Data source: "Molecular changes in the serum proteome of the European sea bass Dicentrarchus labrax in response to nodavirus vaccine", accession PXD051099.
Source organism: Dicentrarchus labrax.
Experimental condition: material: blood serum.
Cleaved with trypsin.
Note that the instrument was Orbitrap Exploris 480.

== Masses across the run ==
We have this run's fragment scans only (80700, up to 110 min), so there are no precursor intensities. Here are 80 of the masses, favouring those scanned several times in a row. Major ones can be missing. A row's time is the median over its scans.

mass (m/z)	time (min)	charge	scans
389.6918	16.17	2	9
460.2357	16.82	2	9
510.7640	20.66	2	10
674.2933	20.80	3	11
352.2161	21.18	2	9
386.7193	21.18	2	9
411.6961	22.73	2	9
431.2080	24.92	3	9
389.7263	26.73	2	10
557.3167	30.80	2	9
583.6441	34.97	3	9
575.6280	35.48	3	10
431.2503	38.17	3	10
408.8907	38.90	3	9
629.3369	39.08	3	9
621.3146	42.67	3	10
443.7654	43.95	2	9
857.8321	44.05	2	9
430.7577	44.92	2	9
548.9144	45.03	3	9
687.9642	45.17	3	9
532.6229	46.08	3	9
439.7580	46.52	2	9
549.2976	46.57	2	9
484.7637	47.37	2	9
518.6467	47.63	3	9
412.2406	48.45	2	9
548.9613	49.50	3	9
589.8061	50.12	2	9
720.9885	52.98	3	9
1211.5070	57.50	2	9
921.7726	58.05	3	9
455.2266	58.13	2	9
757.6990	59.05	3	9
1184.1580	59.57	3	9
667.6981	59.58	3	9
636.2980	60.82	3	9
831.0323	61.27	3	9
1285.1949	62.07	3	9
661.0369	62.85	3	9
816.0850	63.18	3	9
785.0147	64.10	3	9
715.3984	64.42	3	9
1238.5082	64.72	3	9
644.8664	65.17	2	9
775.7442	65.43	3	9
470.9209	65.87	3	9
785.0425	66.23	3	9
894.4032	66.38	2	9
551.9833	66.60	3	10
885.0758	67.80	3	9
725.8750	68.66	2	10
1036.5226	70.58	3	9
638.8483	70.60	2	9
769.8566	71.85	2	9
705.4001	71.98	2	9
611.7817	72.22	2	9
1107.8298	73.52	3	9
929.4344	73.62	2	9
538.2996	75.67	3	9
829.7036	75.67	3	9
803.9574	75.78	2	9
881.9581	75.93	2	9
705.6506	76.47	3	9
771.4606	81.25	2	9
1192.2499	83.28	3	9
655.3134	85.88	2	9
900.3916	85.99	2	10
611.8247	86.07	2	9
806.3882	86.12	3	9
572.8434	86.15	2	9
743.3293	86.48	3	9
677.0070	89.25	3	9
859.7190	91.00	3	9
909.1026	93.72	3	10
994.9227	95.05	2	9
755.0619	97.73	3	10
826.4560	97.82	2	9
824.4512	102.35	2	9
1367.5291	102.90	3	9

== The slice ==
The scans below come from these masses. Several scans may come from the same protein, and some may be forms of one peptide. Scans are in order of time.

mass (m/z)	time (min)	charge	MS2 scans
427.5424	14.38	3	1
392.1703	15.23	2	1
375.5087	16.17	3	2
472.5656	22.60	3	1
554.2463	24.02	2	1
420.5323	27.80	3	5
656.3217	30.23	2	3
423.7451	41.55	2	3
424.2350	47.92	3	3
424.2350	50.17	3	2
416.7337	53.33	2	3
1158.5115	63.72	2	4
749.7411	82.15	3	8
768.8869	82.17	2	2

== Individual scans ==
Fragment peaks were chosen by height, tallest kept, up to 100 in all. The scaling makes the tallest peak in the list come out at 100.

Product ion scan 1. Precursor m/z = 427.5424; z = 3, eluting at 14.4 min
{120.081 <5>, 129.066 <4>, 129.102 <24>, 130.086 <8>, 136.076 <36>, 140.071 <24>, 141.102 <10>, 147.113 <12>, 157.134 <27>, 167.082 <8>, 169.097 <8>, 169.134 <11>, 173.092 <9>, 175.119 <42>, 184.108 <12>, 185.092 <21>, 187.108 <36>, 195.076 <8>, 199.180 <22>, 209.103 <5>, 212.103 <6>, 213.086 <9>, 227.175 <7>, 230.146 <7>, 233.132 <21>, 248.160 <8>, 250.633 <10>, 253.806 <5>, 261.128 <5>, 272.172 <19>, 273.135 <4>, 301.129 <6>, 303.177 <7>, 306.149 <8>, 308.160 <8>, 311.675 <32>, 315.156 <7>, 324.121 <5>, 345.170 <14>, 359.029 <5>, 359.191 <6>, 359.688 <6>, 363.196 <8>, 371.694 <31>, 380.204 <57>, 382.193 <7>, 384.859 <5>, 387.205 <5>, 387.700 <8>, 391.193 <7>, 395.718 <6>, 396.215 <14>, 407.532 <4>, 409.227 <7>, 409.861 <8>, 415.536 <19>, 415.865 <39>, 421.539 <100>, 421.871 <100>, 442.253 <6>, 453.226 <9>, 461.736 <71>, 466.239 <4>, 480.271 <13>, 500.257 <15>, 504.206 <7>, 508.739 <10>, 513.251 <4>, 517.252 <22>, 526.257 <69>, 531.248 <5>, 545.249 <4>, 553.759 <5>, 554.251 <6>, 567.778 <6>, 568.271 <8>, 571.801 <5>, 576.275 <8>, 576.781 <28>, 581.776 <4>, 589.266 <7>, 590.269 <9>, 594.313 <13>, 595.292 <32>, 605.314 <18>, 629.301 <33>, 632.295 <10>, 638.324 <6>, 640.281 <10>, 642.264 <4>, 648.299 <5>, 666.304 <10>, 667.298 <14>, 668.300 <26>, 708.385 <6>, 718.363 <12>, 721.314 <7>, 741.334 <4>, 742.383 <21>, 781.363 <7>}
Rank 1: QTEYHYQRR (prob. 99%)
Peak identities: 136.076: immonium Y; 175.119: y1; 212.103: b2-18; 213.086: b2-17; 230.146: y3^2; 273.135: YH-28 internal; 301.129: YH internal; 308.160: y6^3; 311.675: y4^2; 371.694: y5-17^2; 380.204: y5^2; 384.859: y8^3; 421.539: prec-18^3; 421.871: prec-17^3; 442.253: y3-17; 453.226: y6-17^2; 461.736: y6^2; 504.206: b4-18; 517.252: y7-18^2; 526.257: y7^2; 553.759: b8^2; 567.778: y8-18^2; 568.271: y8-17^2; 576.781: y8^2; 605.314: y4-17

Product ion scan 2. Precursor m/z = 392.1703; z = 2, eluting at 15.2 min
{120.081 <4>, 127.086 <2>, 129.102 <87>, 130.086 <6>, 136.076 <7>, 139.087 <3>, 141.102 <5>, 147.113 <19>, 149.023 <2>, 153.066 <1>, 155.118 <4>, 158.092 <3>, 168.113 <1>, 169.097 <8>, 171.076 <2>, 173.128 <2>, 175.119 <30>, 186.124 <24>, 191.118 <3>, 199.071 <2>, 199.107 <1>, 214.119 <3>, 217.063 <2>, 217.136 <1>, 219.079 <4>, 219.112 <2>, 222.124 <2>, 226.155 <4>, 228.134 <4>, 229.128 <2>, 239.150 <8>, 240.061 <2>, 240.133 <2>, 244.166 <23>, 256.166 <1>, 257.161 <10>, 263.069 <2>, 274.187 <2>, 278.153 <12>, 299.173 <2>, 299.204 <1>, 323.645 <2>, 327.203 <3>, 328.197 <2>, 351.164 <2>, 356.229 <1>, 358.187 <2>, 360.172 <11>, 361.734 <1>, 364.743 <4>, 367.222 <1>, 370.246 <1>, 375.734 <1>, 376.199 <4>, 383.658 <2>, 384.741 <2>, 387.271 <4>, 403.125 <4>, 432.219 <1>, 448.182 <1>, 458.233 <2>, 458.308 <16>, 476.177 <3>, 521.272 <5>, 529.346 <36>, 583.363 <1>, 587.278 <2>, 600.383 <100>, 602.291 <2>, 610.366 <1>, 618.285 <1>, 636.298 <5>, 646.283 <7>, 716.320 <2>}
Rank 1: M(+15.99)DGGYPK (prob. 90%)
Peak identities: 129.102: y1-18; 130.086: y1-17; 136.076: immonium Y; 147.113: y1; 199.071: b2-64; 226.155: y2-18; 244.166: y2; 263.069: b2; 360.172: prec-64^2; 383.658: prec-17^2; 476.177: b5-64; 521.272: y5; 618.285: y6-18; 636.298: y6

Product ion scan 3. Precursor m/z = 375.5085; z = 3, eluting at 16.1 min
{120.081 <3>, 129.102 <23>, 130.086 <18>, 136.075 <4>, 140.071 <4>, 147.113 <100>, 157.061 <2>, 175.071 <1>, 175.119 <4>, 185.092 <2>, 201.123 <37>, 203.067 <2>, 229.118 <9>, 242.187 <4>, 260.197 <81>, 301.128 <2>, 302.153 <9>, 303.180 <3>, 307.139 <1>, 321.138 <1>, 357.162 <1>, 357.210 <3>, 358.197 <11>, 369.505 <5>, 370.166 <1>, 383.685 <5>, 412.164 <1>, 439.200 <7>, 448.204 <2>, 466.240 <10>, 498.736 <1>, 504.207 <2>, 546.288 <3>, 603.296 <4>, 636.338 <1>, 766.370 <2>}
Against scan 1, this peptide measures about 156.10 Da lighter. Shared peaks include that scan's y1. Moved by the same mass, divided by the ion's charge: that scan's y5^2 to 302.153 (y4^2 here), y6^2 to 383.685 (y5^2 here), y7^2 to 448.204 (y6^2 here), y8^2 to 498.736 (y7^2 here).
Rank 1: QTEYHYQR (prob. 99%)
Peak identities: 136.075: immonium Y; 175.119: y1; 302.153: y4^2; 303.180: y2; 321.138: b5-18^2; 369.505: prec-18^3; 383.685: y5^2; 439.200: y6-18^2; 448.204: y6^2; 466.240: y3; 498.736: y7^2; 504.207: b4-18; 603.296: y4; 766.370: y5

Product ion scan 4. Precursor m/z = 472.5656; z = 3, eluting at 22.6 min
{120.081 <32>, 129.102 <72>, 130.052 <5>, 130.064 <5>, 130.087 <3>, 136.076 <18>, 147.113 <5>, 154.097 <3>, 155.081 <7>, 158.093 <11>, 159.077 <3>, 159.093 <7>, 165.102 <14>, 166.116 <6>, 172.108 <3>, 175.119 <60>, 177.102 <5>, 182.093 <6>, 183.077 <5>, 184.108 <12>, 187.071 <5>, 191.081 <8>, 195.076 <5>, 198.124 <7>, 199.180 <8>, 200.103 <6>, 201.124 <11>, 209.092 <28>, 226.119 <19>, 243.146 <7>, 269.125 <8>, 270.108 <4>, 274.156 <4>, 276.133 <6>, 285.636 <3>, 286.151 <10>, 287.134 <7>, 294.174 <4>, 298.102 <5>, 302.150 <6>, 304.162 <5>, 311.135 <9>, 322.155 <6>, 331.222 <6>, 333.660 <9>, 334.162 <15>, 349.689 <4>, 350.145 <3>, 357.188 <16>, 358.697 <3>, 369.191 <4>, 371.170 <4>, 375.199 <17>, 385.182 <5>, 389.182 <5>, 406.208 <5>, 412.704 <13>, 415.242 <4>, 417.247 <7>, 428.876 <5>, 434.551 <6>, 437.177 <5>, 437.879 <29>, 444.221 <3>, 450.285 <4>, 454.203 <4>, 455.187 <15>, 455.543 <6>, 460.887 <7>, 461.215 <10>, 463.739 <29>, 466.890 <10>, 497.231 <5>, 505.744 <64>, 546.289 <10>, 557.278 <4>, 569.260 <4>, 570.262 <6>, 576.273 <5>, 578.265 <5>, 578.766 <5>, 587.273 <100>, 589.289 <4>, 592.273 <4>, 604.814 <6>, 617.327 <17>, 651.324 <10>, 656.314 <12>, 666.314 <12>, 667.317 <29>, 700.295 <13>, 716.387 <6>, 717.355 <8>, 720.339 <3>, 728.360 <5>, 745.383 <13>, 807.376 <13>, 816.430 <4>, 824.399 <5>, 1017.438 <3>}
Rank 1: NKYWSYNERR (prob. 99%)
Peak identities: 136.076: immonium Y; 158.093: y1-17; 159.093: immonium W; 166.116: y2^2; 175.119: y1; 226.119: b2-17; 243.146: b2; 331.222: y2; 369.191: y5^2; 389.182: b3-17; 406.208: b3; 412.704: y6^2; 434.551: y9^3; 466.890: prec-17^3; 497.231: y7-17^2; 505.744: y7^2; 557.278: y4-17; 578.265: y8-18^2; 578.766: y8-17^2; 587.273: y8^2; 651.324: y9^2; 720.339: y5-17; 807.376: y6-17; 824.399: y6

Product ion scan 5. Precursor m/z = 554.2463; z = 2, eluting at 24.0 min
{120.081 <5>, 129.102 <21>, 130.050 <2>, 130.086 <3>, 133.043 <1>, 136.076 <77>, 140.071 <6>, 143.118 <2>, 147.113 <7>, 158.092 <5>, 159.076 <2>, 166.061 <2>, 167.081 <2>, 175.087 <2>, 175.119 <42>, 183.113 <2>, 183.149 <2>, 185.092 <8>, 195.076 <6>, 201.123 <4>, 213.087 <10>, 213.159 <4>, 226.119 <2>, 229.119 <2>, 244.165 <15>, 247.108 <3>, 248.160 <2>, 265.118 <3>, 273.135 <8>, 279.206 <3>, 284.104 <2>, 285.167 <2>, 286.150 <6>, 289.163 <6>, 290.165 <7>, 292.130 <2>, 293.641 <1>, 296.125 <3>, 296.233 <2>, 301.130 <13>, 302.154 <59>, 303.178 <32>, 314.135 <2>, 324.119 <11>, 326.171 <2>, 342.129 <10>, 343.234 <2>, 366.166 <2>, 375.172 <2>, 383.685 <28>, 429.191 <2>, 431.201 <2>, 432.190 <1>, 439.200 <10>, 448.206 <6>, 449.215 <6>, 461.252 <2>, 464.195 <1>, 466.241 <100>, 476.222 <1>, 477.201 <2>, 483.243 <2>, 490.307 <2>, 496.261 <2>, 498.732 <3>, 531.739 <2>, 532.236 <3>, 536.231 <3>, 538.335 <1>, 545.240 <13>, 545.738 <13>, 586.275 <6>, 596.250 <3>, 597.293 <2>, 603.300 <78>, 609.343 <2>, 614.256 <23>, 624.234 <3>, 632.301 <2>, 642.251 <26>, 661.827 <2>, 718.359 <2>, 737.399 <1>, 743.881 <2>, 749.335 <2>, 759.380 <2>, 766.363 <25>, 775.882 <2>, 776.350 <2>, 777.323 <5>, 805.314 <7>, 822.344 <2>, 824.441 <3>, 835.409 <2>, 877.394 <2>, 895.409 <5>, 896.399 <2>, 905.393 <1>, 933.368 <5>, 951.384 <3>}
Compared with scan 3, the neutral mass is about 17.03 Da lighter. Recurring here: scan 3's y2, y3, y4, y4^2, y5, y5^2, y6^2 and y7^2.
Rank 1: (-17.03)-QTEYHYQR (prob. 99%)
Peak identities: 136.076: immonium Y; 158.092: y1-17; 175.119: y1; 185.092: a2; 195.076: b2-18; 213.087: b2; 273.135: YH-28 internal; 285.167: y2-18; 286.150: y2-17; 292.130: YQ internal; 293.641: y4-17^2; 301.130: YH internal; 302.154: y4^2; 303.178: y2; 314.135: a3; 324.119: b3-18; 342.129: b3; 375.172: y5-17^2; 383.685: y5^2; 429.191: HYQ internal; 439.200: y6-18^2; 448.206: y6^2; 449.215: y3-17; 464.195: YHY internal; 466.241: y3; 498.732: y7^2; 545.240: prec-18^2; 545.738: prec-17^2; 586.275: y4-17; 603.300: y4; 614.256: a5; 642.251: b5; 749.335: y5-17; 766.363: y5; 777.323: a6; 805.314: b6; 877.394: y6-18; 895.409: y6; 933.368: b7

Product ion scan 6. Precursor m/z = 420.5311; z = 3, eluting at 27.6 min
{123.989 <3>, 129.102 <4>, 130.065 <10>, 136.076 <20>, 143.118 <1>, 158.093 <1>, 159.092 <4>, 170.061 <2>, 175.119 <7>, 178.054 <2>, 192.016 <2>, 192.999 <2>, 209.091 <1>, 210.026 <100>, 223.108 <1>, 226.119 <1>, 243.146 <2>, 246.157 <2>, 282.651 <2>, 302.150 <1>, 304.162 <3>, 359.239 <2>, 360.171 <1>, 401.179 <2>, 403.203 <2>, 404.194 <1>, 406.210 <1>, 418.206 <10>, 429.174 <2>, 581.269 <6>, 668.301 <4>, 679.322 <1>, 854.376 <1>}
Against scan 4, this peptide measures about 156.10 Da lighter. Shared peaks include scan 4's b2, b3 and y1. Shifted by that mass: that scan's y6 to 668.301 (y5 here).
Rank 1: NKYWSYNER (prob. 99%)
Peak identities: 136.076: immonium Y; 158.093: y1-17; 159.092: immonium W; 175.119: y1; 226.119: b2-17; 243.146: b2; 304.162: y2; 401.179: y3-17; 406.210: b3; 418.206: y3; 581.269: y4; 668.301: y5; 679.322: b5; 854.376: y6

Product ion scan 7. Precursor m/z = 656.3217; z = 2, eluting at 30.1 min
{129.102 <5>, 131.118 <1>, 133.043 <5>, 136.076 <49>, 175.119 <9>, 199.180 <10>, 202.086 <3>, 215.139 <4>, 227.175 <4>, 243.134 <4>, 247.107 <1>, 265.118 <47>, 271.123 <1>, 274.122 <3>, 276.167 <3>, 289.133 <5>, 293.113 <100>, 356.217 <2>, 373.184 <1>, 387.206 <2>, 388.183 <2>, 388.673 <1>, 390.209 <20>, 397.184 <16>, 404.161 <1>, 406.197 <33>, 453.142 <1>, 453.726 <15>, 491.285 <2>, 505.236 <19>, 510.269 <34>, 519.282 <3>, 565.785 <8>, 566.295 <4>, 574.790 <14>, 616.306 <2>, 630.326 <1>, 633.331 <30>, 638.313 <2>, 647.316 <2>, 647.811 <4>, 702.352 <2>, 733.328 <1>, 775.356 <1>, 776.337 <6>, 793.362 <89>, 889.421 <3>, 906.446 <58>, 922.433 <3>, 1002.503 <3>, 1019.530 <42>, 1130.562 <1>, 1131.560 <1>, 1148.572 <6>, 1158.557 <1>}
Rank 1: no confident match

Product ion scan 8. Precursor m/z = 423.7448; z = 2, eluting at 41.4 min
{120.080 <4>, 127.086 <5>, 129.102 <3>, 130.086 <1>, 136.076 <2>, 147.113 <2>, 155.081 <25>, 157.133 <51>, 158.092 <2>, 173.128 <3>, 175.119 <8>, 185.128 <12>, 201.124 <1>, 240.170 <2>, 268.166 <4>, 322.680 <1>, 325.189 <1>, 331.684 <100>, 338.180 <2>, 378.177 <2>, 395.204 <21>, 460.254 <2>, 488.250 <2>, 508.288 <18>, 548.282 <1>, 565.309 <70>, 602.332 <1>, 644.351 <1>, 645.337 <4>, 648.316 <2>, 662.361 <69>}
Rank 1: ALPGIGYR (prob. 99%)
Peak identities: 127.086: PG-28 internal; 136.076: immonium Y; 155.081: PG internal; 157.133: a2; 158.092: y1-17; 175.119: y1; 185.128: b2; 268.166: LPG internal; 325.189: PGIG internal; 331.684: y6^2; 338.180: y2; 378.177: y3-17; 395.204: y3; 488.250: PGIGY internal; 508.288: y4; 548.282: y5-17; 565.309: y5; 645.337: y6-17; 662.361: y6

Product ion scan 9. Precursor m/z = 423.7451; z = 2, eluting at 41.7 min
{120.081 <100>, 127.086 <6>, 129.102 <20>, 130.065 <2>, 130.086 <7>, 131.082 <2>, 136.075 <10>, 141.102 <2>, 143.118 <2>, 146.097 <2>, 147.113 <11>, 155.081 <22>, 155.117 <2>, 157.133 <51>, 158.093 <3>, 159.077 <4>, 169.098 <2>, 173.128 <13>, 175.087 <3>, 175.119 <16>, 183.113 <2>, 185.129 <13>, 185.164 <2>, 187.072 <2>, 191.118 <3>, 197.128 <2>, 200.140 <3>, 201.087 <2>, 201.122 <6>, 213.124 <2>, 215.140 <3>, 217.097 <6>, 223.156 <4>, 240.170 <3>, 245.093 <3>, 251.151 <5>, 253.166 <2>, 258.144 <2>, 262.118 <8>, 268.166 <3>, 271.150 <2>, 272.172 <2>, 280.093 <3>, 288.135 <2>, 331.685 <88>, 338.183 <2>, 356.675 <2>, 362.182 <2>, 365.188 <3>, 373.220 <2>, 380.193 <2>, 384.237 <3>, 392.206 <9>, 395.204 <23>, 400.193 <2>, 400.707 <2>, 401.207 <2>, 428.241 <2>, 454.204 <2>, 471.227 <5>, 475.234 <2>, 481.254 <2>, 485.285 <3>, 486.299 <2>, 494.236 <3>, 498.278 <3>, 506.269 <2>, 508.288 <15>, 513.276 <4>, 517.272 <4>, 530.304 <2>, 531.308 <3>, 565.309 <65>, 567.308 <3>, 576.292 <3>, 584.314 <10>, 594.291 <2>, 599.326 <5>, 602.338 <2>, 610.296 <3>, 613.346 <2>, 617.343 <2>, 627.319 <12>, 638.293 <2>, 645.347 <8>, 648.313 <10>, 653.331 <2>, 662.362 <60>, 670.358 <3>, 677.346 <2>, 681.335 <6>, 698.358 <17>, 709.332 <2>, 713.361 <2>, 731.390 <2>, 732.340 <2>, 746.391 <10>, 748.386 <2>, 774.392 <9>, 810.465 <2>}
The same precursor as scan 8 and at about the same time. The peaks in common include that scan's b2, y1, y2, y3, y4, y5, y6 and y6^2.
Rank 1: ALPGIGYR (prob. 99%)
Peak identities: 127.086: PG-28 internal; 136.075: immonium Y; 155.081: PG internal; 157.133: a2; 158.093: y1-17; 175.119: y1; 185.129: b2; 268.166: LPG internal; 331.685: y6^2; 338.183: y2; 395.204: y3; 508.288: y4; 565.309: y5; 662.362: y6

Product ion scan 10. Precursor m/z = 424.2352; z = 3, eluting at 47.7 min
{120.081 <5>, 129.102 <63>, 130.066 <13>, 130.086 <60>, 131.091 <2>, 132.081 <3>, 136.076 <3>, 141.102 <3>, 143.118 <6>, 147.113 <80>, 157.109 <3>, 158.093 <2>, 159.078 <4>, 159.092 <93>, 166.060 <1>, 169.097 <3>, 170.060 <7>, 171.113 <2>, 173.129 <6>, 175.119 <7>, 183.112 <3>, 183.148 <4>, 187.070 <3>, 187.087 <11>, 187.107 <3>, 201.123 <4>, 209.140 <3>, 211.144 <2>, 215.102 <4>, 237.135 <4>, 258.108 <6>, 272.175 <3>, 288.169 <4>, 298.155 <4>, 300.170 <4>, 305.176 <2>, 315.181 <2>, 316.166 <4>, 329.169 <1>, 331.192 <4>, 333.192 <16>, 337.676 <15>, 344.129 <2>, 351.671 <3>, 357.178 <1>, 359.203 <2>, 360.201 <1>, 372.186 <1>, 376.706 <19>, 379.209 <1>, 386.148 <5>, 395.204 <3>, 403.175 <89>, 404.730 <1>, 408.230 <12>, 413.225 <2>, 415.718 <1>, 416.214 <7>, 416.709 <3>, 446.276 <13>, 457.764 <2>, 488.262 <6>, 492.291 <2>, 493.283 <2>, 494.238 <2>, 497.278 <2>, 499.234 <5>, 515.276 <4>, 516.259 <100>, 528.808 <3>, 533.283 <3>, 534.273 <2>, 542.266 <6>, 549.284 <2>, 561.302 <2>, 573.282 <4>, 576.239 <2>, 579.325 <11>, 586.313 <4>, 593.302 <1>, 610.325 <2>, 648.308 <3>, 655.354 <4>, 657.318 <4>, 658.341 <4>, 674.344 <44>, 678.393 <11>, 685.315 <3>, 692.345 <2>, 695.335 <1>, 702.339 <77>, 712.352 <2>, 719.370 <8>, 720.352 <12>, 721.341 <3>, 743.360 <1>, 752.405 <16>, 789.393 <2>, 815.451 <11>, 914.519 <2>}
Rank 1: VDAAVHVSFIGR (prob. 90%)
Peak identities: 120.081: immonium F; 157.109: y1-18; 158.093: y1-17; 175.119: y1; 187.107: a2; 215.102: b2; 357.178: b4; 408.230: y7^2; 457.764: y8^2; 492.291: y4; 493.283: y9^2; 579.325: y5; 586.313: y11^2; 593.302: b6; 678.393: y6; 815.451: y7; 914.519: y8

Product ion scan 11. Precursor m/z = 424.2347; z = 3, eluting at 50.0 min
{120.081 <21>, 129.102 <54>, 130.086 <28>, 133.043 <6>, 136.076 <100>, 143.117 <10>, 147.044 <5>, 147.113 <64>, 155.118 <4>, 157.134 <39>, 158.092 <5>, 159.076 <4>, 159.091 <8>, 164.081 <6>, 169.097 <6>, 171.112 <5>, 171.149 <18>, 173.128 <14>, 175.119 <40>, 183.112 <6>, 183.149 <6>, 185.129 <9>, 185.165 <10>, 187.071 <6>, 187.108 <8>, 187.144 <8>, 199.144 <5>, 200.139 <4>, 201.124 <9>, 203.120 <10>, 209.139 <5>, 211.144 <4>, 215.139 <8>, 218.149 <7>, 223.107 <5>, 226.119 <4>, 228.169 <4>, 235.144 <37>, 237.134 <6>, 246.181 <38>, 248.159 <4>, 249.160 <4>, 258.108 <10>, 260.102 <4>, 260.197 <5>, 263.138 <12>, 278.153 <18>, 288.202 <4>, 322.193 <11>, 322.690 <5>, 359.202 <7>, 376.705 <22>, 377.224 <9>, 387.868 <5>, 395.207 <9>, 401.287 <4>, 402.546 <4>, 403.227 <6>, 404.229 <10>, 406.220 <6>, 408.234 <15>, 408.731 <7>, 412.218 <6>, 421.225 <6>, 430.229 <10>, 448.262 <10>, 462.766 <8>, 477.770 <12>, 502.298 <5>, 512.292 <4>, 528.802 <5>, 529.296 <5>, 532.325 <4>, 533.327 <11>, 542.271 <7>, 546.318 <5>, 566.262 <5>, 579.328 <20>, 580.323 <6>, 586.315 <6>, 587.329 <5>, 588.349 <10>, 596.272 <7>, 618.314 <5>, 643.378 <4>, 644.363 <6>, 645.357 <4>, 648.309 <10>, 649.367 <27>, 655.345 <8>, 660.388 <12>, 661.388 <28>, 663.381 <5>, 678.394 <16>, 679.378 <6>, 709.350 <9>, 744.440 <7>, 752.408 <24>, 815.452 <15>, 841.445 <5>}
The same precursor as scan 10, but 2 min later. Recurring here: scan 10's y1, y5, y6, y7, y7^2 and y11^2.
Rank 1: VDAAVHVSFIGR (prob. 90%)
Peak identities: 120.081: immonium F; 158.092: y1-17; 175.119: y1; 187.108: a2; 408.234: y7^2; 528.802: y10^2; 579.328: y5; 586.315: y11^2; 660.388: y6-18; 678.394: y6; 815.452: y7

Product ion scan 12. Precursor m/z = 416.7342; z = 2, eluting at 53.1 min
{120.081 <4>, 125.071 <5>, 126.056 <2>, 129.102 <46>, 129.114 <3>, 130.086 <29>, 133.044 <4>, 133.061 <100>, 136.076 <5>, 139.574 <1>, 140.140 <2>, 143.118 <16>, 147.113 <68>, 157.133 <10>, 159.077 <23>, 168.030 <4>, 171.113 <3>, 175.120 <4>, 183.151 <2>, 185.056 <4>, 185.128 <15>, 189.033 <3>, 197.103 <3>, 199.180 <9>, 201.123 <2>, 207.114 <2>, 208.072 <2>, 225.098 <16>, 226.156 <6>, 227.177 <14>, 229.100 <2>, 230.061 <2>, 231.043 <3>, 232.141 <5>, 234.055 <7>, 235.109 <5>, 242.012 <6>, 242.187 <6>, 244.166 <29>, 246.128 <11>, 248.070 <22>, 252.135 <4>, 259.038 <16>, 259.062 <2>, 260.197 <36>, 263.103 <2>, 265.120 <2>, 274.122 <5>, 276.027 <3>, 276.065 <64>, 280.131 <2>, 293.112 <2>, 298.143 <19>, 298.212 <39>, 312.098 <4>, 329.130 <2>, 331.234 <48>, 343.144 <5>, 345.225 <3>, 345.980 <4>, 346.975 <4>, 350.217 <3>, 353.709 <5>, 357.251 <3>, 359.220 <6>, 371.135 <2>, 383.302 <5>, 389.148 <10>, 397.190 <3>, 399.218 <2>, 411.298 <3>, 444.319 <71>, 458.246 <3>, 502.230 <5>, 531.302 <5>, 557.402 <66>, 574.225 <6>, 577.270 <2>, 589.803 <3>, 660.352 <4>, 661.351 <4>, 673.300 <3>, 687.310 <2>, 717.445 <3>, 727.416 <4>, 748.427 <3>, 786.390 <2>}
Rank 1: DC(+57.02)IAILK (prob. 80%) or DC(+57.02)IIALK (prob. 15%)
The peaks leave doubt about the order of one residue pair.
Peak identities (best match): 129.102: y1-18; 130.086: y1-17; 133.044: immonium C(cam); 147.113: y1; 242.187: y2-18; 248.070: a2; 260.197: y2; 276.065: b2; 298.212: IAI internal; 359.220: y6^2; 371.135: b3-18; 389.148: b3; 411.298: IAIL internal; 444.319: y4; 458.246: C(+57.02)IAI internal; 557.402: y5

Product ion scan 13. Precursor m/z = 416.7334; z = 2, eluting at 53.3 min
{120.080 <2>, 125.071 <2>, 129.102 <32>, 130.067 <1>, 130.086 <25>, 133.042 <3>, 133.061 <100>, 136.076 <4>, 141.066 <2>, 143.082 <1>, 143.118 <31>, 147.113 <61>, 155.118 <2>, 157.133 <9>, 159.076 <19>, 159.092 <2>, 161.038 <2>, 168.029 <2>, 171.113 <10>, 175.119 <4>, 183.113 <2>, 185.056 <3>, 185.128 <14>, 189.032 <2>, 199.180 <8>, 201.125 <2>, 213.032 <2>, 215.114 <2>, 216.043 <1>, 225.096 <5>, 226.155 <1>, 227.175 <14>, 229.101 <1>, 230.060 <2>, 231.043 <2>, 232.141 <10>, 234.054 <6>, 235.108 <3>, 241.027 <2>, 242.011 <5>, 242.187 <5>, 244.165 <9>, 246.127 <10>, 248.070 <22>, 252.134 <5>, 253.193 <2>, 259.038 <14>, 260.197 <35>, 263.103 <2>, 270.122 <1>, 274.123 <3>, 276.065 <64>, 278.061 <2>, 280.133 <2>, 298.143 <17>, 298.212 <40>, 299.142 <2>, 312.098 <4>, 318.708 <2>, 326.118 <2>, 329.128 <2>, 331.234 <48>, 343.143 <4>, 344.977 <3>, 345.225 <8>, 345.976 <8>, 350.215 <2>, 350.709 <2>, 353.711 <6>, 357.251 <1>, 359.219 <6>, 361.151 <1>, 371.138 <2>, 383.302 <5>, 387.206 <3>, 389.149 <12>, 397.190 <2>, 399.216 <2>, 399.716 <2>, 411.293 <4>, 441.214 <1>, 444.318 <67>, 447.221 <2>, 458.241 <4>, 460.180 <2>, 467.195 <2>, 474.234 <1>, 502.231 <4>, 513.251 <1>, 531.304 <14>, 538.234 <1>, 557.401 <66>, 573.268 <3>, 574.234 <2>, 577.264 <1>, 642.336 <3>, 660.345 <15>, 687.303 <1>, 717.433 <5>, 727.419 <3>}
Rank 1: DC(+57.02)IAILK (prob. 90%) or DC(+57.02)IIALK (prob. 10%)
The peaks leave doubt about the order of one residue pair.
Peak identities (best match): 129.102: y1-18; 130.086: y1-17; 133.042: immonium C(cam); 147.113: y1; 242.187: y2-18; 248.070: a2; 260.197: y2; 276.065: b2; 298.212: IAI internal; 350.709: y6-17^2; 359.219: y6^2; 361.151: a3; 371.138: b3-18; 389.149: b3; 411.293: IAIL internal; 444.318: y4; 458.241: C(+57.02)IAI internal; 557.401: y5; 573.268: b5; 717.433: y6

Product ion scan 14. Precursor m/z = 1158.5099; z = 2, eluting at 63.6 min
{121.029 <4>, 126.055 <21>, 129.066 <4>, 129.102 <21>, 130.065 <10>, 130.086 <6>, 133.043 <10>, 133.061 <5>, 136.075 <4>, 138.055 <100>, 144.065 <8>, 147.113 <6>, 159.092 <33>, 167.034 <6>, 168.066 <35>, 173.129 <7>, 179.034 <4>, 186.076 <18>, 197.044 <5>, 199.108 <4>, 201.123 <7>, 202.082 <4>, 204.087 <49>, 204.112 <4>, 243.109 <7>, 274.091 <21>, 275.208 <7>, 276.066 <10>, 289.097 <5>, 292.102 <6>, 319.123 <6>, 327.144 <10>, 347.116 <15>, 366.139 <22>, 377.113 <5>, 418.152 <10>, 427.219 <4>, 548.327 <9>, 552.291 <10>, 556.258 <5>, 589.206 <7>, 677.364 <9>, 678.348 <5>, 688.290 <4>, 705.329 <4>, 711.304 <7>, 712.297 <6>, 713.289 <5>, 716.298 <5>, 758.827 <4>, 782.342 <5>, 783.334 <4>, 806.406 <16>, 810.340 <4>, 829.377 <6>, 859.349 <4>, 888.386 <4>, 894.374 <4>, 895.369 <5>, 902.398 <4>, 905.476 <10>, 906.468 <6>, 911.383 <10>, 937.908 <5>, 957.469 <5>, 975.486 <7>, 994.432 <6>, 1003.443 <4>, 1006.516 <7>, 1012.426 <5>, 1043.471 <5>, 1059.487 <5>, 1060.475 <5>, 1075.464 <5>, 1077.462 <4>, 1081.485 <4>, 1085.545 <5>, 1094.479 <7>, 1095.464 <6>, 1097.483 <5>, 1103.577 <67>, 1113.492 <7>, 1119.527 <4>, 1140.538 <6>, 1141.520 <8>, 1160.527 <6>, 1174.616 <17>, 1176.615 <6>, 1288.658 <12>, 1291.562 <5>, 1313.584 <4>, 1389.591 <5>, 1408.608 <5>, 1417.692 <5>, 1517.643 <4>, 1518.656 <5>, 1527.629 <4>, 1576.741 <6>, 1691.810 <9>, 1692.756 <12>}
Rank 1: unassigned

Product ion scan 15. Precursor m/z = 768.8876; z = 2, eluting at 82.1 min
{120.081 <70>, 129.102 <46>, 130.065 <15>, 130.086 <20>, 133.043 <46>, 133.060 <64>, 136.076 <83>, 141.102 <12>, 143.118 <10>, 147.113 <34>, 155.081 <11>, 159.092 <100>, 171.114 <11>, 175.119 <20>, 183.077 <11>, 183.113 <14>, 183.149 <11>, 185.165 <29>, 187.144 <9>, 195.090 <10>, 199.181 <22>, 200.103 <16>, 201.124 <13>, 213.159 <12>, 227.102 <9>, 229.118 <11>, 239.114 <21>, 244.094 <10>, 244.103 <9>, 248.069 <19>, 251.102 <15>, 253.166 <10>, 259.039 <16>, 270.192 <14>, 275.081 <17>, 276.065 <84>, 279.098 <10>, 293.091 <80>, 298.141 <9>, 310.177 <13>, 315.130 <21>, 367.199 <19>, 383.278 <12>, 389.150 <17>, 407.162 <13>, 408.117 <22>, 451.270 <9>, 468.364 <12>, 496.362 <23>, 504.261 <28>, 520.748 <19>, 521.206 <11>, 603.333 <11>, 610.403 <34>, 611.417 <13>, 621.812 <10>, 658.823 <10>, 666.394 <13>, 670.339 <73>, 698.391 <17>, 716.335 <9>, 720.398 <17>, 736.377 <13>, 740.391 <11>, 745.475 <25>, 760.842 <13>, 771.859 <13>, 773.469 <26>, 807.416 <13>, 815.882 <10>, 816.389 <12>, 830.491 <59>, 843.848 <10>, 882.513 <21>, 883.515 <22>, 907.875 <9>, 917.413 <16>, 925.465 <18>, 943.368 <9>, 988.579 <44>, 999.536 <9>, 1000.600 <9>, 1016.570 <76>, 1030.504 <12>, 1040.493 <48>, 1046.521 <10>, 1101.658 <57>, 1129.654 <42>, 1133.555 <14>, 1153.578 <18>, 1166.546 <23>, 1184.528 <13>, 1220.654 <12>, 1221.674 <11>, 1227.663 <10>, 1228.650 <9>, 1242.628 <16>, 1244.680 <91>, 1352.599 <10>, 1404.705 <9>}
Rank 1: RILLNYGWLDC(+57.02)N (prob. 99%)
Peak identities: 133.043: immonium C(cam); 133.060: y1; 136.076: immonium Y; 159.092: immonium W; 253.166: b2-17; 270.192: b2; 275.081: y2-18; 276.065: y2-17; 293.091: y2; 383.278: b3; 389.150: LDC(+57.02) internal; 408.117: y3; 468.364: a4; 496.362: b4; 521.206: y4; 610.403: b5; 745.475: a6; 773.469: b6; 830.491: b7; 988.579: a8; 999.536: b8-17; 1016.570: b8; 1101.658: a9; 1129.654: b9; 1227.663: b10-17; 1244.680: b10; 1404.705: b11

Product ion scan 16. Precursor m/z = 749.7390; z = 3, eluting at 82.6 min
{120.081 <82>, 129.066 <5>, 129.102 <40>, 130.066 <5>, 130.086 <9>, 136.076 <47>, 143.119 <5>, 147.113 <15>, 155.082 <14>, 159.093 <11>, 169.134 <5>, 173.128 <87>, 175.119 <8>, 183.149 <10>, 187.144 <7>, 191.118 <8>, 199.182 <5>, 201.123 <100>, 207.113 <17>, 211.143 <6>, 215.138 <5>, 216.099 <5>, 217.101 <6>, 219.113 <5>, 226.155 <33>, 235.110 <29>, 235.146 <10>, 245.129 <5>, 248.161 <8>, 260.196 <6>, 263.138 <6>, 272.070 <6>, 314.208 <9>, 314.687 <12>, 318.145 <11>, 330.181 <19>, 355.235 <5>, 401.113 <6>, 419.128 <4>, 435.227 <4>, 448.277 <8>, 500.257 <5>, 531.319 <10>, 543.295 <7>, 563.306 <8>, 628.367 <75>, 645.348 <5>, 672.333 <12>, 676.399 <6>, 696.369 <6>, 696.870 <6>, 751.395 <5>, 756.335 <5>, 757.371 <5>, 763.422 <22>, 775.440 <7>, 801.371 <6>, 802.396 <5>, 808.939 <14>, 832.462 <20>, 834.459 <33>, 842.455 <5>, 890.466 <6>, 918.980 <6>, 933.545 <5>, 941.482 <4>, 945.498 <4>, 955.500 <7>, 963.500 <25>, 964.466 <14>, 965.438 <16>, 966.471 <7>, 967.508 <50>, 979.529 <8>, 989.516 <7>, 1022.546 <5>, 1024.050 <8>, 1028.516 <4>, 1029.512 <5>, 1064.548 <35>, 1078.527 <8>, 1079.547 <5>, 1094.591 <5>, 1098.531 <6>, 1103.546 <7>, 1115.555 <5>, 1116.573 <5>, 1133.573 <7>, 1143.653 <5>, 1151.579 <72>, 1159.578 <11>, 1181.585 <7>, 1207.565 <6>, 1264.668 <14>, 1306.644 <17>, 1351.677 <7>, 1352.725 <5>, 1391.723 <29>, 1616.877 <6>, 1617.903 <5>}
Rank 1: TVLPGYPKPLSDFGFPPSVTK (prob. 99%)
Peak identities: 120.081: immonium F; 129.102: y1-18; 130.086: y1-17; 136.076: immonium Y; 147.113: y1; 155.082: PG internal; 173.128: a2; 183.149: LP-28 internal; 201.123: b2; 211.143: LP internal; 226.155: PK internal; 245.129: FP internal; 248.161: y2; 314.208: b3; 314.687: y6^2; 318.145: PGY internal; 531.319: y5; 543.295: PGYPK internal; 628.367: y6; 696.369: y13^2; 696.870: y13^2 isotope; 775.440: y7; 808.939: y15^2; 832.462: y8; 890.466: y16^2; 918.980: y17^2; 967.508: y18^2; 979.529: y9; 1024.050: y19^2; 1181.585: y11; 1391.723: y13; 1616.877: y15
Likely co-fragmented peptide: FSISTEASLDSTLK, charge 2, m/z 749.89; its peaks: 235.110: b2; 260.196: y2; 435.227: b4; 448.277: y4; 563.306: y5; 763.422: y7; 834.459: y8; 963.500: y9; 1064.548: y10; 1151.579: y11; 1264.668: y12

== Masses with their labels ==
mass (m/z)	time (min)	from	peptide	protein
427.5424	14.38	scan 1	QTEYHYQRR	mmp30
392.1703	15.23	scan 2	M(+15.99)DGGYPK	mmp30
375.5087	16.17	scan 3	QTEYHYQR	mmp30
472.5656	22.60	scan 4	NKYWSYNERR	mmp30
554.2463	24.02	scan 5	(-17.03)-QTEYHYQR	mmp30
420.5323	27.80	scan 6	NKYWSYNER	mmp30
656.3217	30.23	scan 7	not assigned	-
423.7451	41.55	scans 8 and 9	ALPGIGYR	mmp30
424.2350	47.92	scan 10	VDAAVHVSFIGR	mmp30
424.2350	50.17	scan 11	VDAAVHVSFIGR	mmp30
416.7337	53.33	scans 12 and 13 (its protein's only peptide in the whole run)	DC(+57.02)IAILK	Protein translocase subunit SecA (A0A8P4KHR6) (rests on one peptide)
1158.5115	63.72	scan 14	not assigned	-
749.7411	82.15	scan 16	TVLPGYPKPLSDFGFPPSVTK	mmp30
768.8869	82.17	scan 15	RILLNYGWLDC(+57.02)N	mmp30

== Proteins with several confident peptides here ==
- Scans 1, 2, 3, 4, 5, 6, 8, 9, 10, 11, 15 and 16: 9 peptides of Matrix metallopeptidase 30 (mmp30, A0A8C4EDA1). These scans cover residues 379-411, 418-427, 430-436, 441-448, 467-475 and 479-490 of its 490 residues.